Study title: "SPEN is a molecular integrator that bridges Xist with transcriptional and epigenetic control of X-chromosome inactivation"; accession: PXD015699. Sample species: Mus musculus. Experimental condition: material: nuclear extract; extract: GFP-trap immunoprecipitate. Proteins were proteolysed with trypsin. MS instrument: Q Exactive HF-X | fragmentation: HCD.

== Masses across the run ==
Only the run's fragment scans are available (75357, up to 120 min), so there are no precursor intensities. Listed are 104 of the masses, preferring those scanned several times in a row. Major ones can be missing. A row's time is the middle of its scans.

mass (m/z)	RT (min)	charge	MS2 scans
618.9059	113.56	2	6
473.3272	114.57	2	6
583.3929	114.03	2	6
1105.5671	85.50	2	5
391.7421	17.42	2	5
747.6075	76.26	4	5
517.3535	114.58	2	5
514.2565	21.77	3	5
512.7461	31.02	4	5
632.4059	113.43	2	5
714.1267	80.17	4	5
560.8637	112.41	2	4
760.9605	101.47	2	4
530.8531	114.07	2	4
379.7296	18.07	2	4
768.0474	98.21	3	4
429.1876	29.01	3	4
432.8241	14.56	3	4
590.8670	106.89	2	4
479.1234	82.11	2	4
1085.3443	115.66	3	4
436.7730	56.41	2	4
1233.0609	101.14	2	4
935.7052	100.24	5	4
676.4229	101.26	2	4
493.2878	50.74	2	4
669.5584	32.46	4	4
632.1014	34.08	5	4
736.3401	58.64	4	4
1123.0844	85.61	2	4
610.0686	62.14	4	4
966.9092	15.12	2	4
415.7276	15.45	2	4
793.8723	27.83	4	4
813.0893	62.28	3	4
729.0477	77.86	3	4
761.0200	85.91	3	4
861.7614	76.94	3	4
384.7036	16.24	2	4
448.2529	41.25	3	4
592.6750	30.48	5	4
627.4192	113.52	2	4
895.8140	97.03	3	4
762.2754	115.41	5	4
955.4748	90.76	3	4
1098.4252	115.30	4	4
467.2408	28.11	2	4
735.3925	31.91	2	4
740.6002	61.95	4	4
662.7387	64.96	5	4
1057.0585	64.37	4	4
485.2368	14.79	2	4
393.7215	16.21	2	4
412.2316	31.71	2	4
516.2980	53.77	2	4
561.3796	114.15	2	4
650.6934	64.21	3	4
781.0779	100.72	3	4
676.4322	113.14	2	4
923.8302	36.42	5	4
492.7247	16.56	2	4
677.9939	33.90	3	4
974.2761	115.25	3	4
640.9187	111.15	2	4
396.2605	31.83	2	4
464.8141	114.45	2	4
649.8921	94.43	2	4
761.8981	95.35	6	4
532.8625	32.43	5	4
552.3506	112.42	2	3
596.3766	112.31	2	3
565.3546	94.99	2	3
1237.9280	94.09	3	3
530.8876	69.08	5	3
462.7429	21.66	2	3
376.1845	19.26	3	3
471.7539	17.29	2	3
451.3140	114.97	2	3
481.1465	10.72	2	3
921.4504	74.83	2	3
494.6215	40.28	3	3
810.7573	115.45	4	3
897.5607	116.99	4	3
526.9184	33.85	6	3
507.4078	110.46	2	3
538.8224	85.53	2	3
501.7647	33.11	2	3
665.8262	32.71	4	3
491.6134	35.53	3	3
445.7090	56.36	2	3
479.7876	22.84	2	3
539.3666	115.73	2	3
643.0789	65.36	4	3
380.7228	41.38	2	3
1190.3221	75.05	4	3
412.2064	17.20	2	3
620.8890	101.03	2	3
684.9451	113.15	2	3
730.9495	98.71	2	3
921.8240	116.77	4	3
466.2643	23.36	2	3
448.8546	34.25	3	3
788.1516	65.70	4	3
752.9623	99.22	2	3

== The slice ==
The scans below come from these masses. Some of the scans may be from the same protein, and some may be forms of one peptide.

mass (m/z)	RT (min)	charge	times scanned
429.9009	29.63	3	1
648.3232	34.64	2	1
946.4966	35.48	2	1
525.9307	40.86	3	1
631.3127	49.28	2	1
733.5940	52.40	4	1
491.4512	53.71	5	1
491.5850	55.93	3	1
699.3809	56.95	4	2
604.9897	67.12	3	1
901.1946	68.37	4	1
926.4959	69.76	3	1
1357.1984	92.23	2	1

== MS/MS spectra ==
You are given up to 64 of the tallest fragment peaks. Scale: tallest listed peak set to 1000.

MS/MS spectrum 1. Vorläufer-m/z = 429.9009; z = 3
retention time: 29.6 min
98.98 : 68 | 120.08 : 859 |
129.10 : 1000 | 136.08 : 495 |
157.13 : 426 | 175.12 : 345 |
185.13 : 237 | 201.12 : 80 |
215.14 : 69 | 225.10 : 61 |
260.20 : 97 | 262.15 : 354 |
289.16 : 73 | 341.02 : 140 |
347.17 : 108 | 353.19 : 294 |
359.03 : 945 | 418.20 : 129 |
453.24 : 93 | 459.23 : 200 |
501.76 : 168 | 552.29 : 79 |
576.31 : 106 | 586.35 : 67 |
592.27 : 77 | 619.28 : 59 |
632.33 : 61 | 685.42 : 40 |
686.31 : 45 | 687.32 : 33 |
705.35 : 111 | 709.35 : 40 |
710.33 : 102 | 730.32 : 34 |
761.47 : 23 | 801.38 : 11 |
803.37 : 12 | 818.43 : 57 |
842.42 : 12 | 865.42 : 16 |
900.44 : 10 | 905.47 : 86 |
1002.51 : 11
Assigned peaks: 175.12: y1 | 262.15: y2 | 576.31: y5 | 705.35: y6 | 818.43: y7 | 905.47: y8 | 453.24: y8++ | 1002.51: y9 | 501.76: y9++ | 552.29: y10++ | 185.13: b2 | 157.13: a2
Candidates:
1) ALTPSIEAKDSR (prob. 99%)
Source protein: Ataxin-2 (Atxn2, O70305)

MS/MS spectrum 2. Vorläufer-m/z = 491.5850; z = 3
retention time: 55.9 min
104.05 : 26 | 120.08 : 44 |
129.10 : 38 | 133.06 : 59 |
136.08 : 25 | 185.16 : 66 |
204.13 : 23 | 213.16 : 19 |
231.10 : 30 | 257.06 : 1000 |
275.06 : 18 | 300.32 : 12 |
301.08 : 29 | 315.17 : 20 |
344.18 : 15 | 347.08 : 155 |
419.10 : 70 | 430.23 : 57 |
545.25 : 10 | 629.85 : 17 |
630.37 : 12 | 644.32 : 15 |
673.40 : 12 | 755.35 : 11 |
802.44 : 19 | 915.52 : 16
Assigned peaks: 204.13: y2 | 430.23: y4 | 545.25: y5 | 644.32: y6 | 129.10: y1-H2O | 315.17: y3-H2O | 755.35: y7-NH3 | 104.05: Imm-M
Candidates:
1) MSNALAIQVDPEGK (prob. 90%)
Source protein: SNW domain-containing protein 1 (Snw1, Q9CSN1)

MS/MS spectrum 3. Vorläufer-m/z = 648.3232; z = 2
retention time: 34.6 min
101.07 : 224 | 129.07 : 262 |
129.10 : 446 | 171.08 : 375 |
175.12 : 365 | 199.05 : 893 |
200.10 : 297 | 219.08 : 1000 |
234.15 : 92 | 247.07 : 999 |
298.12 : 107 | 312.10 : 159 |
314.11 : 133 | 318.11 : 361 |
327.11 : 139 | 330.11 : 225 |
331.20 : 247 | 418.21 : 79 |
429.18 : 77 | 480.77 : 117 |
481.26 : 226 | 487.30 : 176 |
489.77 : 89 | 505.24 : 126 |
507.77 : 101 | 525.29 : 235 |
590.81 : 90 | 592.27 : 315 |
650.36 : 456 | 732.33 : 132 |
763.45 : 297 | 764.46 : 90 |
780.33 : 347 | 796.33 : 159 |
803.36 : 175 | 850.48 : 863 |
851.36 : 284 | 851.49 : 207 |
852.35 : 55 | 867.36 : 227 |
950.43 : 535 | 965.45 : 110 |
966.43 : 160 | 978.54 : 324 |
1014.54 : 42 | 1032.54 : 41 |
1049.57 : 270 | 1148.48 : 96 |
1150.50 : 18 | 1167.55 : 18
Assigned peaks: 234.15: y2 | 331.20: y3 | 487.30: y4 | 650.36: y5 | 763.45: y6 | 850.48: y7 | 978.54: y8 | 489.77: y8++ | 1049.57: y9 | 525.29: y9++ | 590.81: y10++ | 247.07: b2 | 318.11: b3 | 965.45: b8 | 129.10: y1-H2O | 480.77: y8-H2O++ | 481.26: y8-NH3++ | 1032.54: y9-NH3 | 219.08: a2 | 200.10: AQ internal | 101.07: Imm-Q
Candidates:
1) DMAQSIYRPSK (prob. 99%)
Source protein: SNW domain-containing protein 1 (Snw1, Q9CSN1)

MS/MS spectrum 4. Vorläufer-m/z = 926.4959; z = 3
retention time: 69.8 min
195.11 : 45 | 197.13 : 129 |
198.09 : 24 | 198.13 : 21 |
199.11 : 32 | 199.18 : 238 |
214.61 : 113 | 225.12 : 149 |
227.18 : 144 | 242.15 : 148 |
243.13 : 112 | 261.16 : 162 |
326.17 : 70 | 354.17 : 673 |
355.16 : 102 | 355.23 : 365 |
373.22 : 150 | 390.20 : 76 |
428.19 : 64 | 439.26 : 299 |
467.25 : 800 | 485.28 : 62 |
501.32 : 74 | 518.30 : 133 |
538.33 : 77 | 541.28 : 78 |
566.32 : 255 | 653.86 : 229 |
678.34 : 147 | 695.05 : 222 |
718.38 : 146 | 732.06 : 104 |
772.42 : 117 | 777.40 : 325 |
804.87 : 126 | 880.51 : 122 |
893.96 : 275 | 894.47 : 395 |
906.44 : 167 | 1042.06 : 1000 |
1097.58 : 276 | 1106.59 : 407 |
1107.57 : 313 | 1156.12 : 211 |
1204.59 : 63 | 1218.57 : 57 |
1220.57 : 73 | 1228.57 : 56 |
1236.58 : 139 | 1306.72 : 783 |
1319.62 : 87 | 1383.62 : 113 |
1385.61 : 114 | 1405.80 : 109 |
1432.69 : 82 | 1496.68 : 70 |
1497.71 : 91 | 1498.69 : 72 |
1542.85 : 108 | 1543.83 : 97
Assigned peaks: 373.22: y3 | 501.32: y4 | 880.51: y7 | 1306.72: y11 | 653.86: y11++ | 1405.80: y12 | 1542.85: y13 | 1042.06: y18++ | 1106.59: y19++ | 1156.12: y20++ | 225.12: b2 | 354.17: b3 | 467.25: b4 | 566.32: b5 | 1097.58: y19-H2O++ | 678.34: b6-NH3 | 197.13: a2 | 326.17: a3 | 439.26: a4 | 538.33: a5 | 199.11: PT internal | 243.13: LE internal | 428.19: PSGW internal | 541.28: PSGWI internal
Candidates:
1) (-17.03)-QLELVEPSGWIHVPLTDNHKKPTR (prob. 90%)
Source protein: Anaphase-promoting complex subunit 10 (Anapc10, Q8K2H6)

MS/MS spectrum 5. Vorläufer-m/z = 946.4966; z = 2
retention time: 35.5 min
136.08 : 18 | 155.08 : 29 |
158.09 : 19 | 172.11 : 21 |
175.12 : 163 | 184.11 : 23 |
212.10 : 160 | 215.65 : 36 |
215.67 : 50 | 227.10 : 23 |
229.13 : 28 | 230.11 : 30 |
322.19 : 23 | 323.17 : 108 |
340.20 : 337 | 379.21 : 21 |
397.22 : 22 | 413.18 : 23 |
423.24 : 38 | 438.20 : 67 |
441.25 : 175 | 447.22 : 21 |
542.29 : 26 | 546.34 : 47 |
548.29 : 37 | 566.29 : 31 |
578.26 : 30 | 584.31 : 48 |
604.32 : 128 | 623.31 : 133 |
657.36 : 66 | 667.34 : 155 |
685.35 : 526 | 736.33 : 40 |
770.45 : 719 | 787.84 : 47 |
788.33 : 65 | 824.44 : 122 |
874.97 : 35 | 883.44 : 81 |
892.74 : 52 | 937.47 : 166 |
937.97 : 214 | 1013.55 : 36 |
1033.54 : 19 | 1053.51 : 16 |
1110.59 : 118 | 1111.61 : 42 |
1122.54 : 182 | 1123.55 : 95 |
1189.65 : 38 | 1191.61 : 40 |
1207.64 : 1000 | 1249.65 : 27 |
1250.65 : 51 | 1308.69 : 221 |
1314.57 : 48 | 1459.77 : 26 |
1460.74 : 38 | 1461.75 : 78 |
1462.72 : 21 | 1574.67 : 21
Assigned peaks: 175.12: y1 | 770.45: y6 | 1013.55: y9 | 1110.59: y10 | 1207.64: y11 | 604.32: y11++ | 1308.69: y12 | 824.44: y15++ | 874.97: y16++ | 584.31: b5 | 685.35: b6 | 1122.54: b11 | 158.09: y1-NH3 | 1189.65: y11-H2O | 227.10: b2-H2O | 438.20: b4-H2O | 566.29: b5-H2O | 667.34: b6-H2O | 657.36: a6 | 937.97: prec-NH3++ | 155.08: PG internal | 184.11: PN-CO internal | 212.10: PN internal | 323.17: PPGA internal | 340.20: PNK internal | 441.25: TPNK internal
Candidates:
1) (+42.01)-TTPNKTPPGADPKQLER (prob. 99%)
Source protein: Anaphase-promoting complex subunit 10 (Anapc10, Q8K2H6)

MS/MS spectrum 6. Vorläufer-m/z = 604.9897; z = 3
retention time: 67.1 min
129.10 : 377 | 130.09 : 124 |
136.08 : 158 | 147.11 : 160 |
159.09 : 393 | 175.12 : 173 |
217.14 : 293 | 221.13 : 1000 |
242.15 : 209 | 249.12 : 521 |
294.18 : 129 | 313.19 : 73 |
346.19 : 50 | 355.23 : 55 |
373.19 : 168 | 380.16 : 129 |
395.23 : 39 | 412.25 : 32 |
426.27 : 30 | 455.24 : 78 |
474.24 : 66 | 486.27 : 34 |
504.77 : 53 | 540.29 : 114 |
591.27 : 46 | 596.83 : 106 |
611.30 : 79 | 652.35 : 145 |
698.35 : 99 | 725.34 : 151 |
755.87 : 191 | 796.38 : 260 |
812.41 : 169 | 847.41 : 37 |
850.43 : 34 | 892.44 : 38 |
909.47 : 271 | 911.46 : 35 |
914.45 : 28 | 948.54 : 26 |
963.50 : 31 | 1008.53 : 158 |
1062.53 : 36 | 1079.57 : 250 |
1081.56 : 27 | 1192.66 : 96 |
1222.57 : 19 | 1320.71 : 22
Assigned peaks: 175.12: y1 | 346.19: y3 | 474.24: y4 | 611.30: y5 | 725.34: y6 | 796.38: y7 | 909.47: y8 | 455.24: y8++ | 1008.53: y9 | 504.77: y9++ | 1079.57: y10 | 540.29: y10++ | 1192.66: y11 | 596.83: y11++ | 1320.71: y12 | 249.12: b2 | 380.16: b3 | 892.44: y8-NH3 | 652.35: y12-NH3++ | 221.13: a2 | 242.15: IQ internal | 313.19: QIA internal | 355.23: IQI internal | 373.19: MIQ internal | 412.25: QIAV internal | 426.27: IQIA internal | 486.27: MIQI internal
Candidates:
1) TFMIQIAVLANHQNGR (prob. 99%)
Source protein: Anaphase-promoting complex subunit 10 (Anapc10, Q8K2H6)

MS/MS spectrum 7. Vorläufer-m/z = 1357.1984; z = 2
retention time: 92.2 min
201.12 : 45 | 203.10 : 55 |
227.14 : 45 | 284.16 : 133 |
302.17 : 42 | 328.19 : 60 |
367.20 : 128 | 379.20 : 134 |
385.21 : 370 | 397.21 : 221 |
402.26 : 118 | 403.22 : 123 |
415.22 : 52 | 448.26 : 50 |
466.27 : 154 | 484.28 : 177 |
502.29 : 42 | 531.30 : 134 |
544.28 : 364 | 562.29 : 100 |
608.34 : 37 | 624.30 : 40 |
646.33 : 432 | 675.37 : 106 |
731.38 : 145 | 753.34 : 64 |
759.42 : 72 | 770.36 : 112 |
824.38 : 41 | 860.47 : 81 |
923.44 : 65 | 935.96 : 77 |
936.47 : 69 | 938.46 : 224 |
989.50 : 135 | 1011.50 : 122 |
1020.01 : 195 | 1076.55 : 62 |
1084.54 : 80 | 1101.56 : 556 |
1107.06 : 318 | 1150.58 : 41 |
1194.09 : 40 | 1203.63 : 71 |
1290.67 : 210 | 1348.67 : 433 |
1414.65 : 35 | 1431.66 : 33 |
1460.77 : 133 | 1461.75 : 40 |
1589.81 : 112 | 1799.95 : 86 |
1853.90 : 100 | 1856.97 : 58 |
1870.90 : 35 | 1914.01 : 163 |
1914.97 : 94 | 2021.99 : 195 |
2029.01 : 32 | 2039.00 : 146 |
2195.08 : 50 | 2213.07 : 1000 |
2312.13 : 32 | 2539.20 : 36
Assigned peaks: 402.26: y3 | 531.30: y4 | 731.38: y6 | 1101.56: y9 | 1870.90: y16 | 935.96: y16++ | 2039.00: y18 | 1020.01: y18++ | 1076.55: y19++ | 227.14: b2 | 328.19: b3 | 415.22: b4 | 562.29: b5 | 675.37: b6 | 2312.13: b21 | 1084.54: y9-NH3 | 1414.65: y12-NH3 | 1853.90: y16-NH3 | 2021.99: y18-NH3 | 1011.50: y18-NH3++ | 397.21: b4-H2O | 544.28: b5-H2O | 1348.67: prec-NH3++ | 367.20: PAPT internal | 608.34: PAPTQL internal
Candidates:
1) (+42.01)-ALTSFLPAPTQLSQDQLEAEERAR (prob. 90%)
Source protein: SNW domain-containing protein 1 (Snw1, Q9CSN1)
Probably co-isolated: TTVTVPSDGGPIEAVSTIETLPSWTR [z=2] - 203.10: b2 | 302.17: b3 | 403.22: b4 | 646.33: y5 | 759.42: y6 | 860.47: y7 | 989.50: y8 | 1203.63: y10 | 1290.67: y11 | 1460.77: y13 | 1589.81: y14 | 1799.95: y16 | 1856.97: y17

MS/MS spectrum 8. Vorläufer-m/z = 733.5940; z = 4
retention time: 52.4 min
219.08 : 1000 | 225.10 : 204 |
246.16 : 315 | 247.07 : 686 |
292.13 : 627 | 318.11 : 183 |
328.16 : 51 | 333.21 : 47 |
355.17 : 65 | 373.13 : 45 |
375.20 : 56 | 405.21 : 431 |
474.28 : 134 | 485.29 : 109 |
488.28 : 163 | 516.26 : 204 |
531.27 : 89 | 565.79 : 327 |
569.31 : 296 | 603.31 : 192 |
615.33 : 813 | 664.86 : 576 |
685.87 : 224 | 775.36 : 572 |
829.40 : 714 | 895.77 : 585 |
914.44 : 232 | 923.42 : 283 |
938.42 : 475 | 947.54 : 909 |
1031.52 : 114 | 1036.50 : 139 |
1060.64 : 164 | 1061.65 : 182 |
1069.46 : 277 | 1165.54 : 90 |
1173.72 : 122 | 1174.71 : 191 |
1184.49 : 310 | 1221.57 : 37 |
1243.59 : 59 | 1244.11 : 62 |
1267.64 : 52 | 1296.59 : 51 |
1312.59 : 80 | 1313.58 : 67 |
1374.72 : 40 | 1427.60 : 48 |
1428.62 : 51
Assigned peaks: 246.16: y2 | 375.20: y3 | 488.28: y4 | 603.31: y5 | 775.36: y7 | 938.42: y8 | 1069.46: y9 | 1184.49: y10 | 1312.59: y11 | 1427.60: y12 | 1243.59: y21++ | 829.40: y21+++ | 895.77: y23+++ | 247.07: b2 | 318.11: b3 | 219.08: a2 | 1428.62: y12 isotope
Candidates:
1) DMAQSIYRPSKNLDKDMYGDDLEAR (prob. 99%)
Source protein: SNW domain-containing protein 1 (Snw1, Q9CSN1)

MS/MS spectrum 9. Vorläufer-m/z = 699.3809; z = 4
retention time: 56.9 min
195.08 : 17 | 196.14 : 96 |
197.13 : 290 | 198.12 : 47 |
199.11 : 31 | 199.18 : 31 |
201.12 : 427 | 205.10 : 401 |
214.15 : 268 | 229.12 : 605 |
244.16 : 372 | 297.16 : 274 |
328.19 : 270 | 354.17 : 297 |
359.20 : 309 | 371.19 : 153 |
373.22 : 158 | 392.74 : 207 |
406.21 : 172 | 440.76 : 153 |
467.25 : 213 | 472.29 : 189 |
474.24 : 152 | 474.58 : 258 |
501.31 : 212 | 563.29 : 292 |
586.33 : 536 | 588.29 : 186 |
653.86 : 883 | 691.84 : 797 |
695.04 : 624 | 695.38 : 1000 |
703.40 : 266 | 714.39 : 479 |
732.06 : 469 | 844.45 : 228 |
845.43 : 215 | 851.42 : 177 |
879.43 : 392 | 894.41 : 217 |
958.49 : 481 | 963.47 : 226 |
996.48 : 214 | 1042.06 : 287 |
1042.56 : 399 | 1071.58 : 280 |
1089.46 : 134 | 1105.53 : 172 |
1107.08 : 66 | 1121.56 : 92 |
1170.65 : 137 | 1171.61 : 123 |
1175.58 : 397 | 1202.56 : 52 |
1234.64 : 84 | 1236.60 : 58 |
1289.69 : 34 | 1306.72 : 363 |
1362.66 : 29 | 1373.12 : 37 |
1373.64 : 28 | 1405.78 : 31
Compared with scan 4, the neutral mass is about 17.03 Da heavier. Shared peaks include that scan's y4, y11, y11++, y12 and y18++. Moved by the same mass: that scan's b3 to 371.19.
Assigned peaks: 501.31: y4 | 440.76: y7++ | 1306.72: y11 | 653.86: y11++ | 1405.78: y12 | 703.40: y12++ | 1042.06: y18++ | 695.04: y18+++ | 371.19: b3 | 1289.69: y11-NH3 | 354.17: b3-NH3 | 467.25: b4-NH3 | 1121.56: b10-H2O | 1234.64: b11-H2O | 214.15: a2 | 695.38: y18+++ isotope | 1042.56: y18++ isotope
Candidates:
1) QLELVEPSGWIHVPLTDNHKKPTR (prob. 90%)
Source protein: Anaphase-promoting complex subunit 10 (Anapc10, Q8K2H6)

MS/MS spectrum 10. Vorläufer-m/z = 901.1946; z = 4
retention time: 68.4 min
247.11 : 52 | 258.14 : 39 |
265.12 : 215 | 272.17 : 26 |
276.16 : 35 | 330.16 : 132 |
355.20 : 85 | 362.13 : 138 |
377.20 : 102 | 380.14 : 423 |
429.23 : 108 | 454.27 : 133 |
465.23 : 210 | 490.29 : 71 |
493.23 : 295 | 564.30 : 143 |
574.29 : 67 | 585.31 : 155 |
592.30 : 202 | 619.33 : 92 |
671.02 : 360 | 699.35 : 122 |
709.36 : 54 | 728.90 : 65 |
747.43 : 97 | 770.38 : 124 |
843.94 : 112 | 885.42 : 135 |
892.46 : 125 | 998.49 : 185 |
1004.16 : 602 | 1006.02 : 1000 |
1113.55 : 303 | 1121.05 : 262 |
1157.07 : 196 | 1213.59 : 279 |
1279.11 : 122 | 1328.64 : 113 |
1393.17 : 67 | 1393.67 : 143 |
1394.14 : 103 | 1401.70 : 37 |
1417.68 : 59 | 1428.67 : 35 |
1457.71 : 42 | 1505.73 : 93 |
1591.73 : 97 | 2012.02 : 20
Assigned peaks: 276.16: y2 | 377.20: y3 | 490.29: y4 | 619.33: y5 | 747.43: y6 | 1401.70: y12 | 1006.02: y17++ | 671.02: y17+++ | 709.36: y18+++ | 1121.05: y19++ | 1213.59: y21++ | 1279.11: y22++ | 1328.64: y23++ | 1393.17: y24++ | 1505.73: y26++ | 1004.16: y26+++ | 265.12: b2 | 380.14: b3 | 493.23: b4 | 592.30: b5 | 1591.73: b14 | 258.14: y2-H2O | 247.11: b2-H2O | 362.13: b3-H2O | 574.29: b5-H2O | 465.23: b8-NH3++ | 564.30: a5 | 330.16: TDL internal | 355.20: PKE internal | 429.23: TDLV internal | 454.27: VPKE internal | 585.31: PKEVM internal | 699.35: PKEVMN internal | 1393.67: y24++ isotope
Candidates:
1) YTDLVPKEVMNADDPDLQRPDEEAIKEITEK (prob. 99%)
Source protein: SNW domain-containing protein 1 (Snw1, Q9CSN1)

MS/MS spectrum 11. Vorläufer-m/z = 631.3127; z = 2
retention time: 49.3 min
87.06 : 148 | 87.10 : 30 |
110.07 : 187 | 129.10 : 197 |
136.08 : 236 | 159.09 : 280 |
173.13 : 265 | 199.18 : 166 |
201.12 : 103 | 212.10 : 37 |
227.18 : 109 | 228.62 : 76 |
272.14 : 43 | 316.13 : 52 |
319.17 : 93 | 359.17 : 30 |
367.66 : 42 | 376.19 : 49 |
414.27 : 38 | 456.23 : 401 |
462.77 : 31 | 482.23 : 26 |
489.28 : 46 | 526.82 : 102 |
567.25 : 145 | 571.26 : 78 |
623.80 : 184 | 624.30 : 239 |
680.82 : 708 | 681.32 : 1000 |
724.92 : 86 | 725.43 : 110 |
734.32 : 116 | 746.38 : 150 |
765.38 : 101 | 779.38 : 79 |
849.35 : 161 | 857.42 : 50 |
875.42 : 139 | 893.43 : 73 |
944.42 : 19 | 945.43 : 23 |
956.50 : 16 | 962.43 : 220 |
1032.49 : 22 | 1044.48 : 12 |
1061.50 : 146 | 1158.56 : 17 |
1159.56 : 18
Assigned peaks: 376.19: y3 | 489.28: y4 | 746.38: y6 | 875.42: y7 | 1061.50: y8 | 201.12: b2 | 359.17: y3-NH3 | 1044.48: y8-NH3 | 173.13: a2 | 87.06: Imm-N | 159.09: Imm-W
Candidates:
1) SIWEEQINSR (prob. 99%)
Source protein: DnaJ homolog subfamily C member 10 (Dnajc10, Q9DC23)
Probably co-isolated: RDSFDDRGPSLNPVLDYDHGSR [z=4] - 272.14: b2 | 319.17: y3 | 456.23: y4 | 571.26: y5 | 734.32: y6 | 849.35: y7 | 962.43: y8 | 1158.56: y10

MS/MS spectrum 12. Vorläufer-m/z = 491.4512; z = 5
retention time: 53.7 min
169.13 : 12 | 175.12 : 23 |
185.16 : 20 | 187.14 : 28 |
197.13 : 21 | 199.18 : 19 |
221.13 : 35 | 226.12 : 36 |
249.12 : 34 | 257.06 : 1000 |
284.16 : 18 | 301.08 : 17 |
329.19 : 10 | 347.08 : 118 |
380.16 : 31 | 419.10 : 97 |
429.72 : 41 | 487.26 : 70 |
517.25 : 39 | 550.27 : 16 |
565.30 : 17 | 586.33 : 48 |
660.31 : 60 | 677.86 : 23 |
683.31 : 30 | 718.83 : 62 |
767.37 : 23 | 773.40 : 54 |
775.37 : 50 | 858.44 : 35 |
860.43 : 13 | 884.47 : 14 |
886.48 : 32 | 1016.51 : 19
Against scan 6, the neutral mass is about 640.27 Da heavier. Shared peaks include scan 6's b2, b3 and y1. Shifted by that mass, divided by the ion's charge: scan 6's y8++ to 775.37 (y13++ here), y10++ to 860.43 (y15++ here).
Assigned peaks: 175.12: y1 | 683.31: y11++ | 718.83: y12++ | 775.37: y13++ | 517.25: y13+++ | 550.27: y14+++ | 860.43: y15++ | 249.12: b2 | 380.16: b3 | 886.48: b8-H2O | 221.13: a2
Candidates:
1) TFMIQIAVLANHQNGRDTHMR (prob. 90%)
Source protein: Anaphase-promoting complex subunit 10 (Anapc10, Q8K2H6)
Probably co-isolated: MRSGIDILVGTPGR [z=3] - 329.19: y3 | 487.26: y5 | 586.33: y6 | 660.31: b6 | 773.40: b7

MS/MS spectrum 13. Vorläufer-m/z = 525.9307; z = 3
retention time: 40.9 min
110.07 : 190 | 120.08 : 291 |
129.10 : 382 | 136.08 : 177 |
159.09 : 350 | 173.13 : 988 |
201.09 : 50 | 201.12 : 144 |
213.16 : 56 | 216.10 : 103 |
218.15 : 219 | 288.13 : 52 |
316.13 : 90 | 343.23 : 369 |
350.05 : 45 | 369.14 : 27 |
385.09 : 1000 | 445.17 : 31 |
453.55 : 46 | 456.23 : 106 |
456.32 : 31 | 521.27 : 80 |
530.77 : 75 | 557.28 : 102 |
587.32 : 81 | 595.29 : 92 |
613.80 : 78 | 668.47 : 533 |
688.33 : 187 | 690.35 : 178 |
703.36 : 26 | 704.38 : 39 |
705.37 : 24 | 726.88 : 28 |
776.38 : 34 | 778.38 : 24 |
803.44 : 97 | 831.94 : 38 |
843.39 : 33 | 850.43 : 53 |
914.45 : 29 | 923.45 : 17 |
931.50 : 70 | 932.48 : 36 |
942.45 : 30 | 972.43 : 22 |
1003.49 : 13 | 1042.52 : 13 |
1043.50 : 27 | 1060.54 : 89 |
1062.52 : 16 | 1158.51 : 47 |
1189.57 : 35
Compared with scan 11, this peptide measures about 314.16 Da heavier. Recurring here: that scan's b2. Shifted by that mass: scan 11's y3 to 690.35 (y6 here), y4 to 803.44 (y7 here), y6 to 1060.54 (y9 here), y7 to 1189.57 (y10 here).
Assigned peaks: 218.15: y2 | 690.35: y6 | 803.44: y7 | 931.50: y8 | 1060.54: y9 | 530.77: y9++ | 1189.57: y10 | 595.29: y10++ | 688.33: y11++ | 201.12: b2 | 129.10: y1-H2O | 1042.52: y9-H2O | 1043.50: y9-NH3 | 613.80: b10-NH3++ | 173.13: a2 | 445.17: WEE internal | 159.09: Imm-W
Candidates:
1) SIWEEQINSRDAK (prob. 99%)
Source protein: DnaJ homolog subfamily C member 10 (Dnajc10, Q9DC23)

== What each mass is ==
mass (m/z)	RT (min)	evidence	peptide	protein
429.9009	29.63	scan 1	ALTPSIEAKDSR	Atxn2
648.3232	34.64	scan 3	DMAQSIYRPSK	Snw1
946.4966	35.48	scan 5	(+42.01)-TTPNKTPPGADPKQLER	Anapc10
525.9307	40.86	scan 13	SIWEEQINSRDAK	Dnajc10
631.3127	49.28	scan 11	SIWEEQINSR	Dnajc10
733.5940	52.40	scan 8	DMAQSIYRPSKNLDKDMYGDDLEAR	Snw1
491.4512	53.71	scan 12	TFMIQIAVLANHQNGRDTHMR	Anapc10
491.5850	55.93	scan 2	MSNALAIQVDPEGK	Snw1
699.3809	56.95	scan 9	QLELVEPSGWIHVPLTDNHKKPTR	Anapc10
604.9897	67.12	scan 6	TFMIQIAVLANHQNGR	Anapc10
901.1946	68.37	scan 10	YTDLVPKEVMNADDPDLQRPDEEAIKEITEK	Snw1
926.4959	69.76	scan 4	(-17.03)-QLELVEPSGWIHVPLTDNHKKPTR	Anapc10
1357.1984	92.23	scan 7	(+42.01)-ALTSFLPAPTQLSQDQLEAEERAR	Snw1

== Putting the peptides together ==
- Scans 2, 3, 7, 8 and 10: 5 peptides of SNW domain-containing protein 1 (Snw1, Q9CSN1). These scans cover residues 2-25, 82-95, 116-146 and 442-466 of its 536 residues.
- Scans 4, 5, 6, 9 and 12: 4 peptides of Anaphase-promoting complex subunit 10 (Anapc10, Q8K2H6). These scans cover residues 2-18 and 110-154 of its 185 residues.
- Scans 11 and 13: 2 peptides of DnaJ homolog subfamily C member 10 (Dnajc10, Q9DC23). These scans cover residues 757-769 of its 793 residues.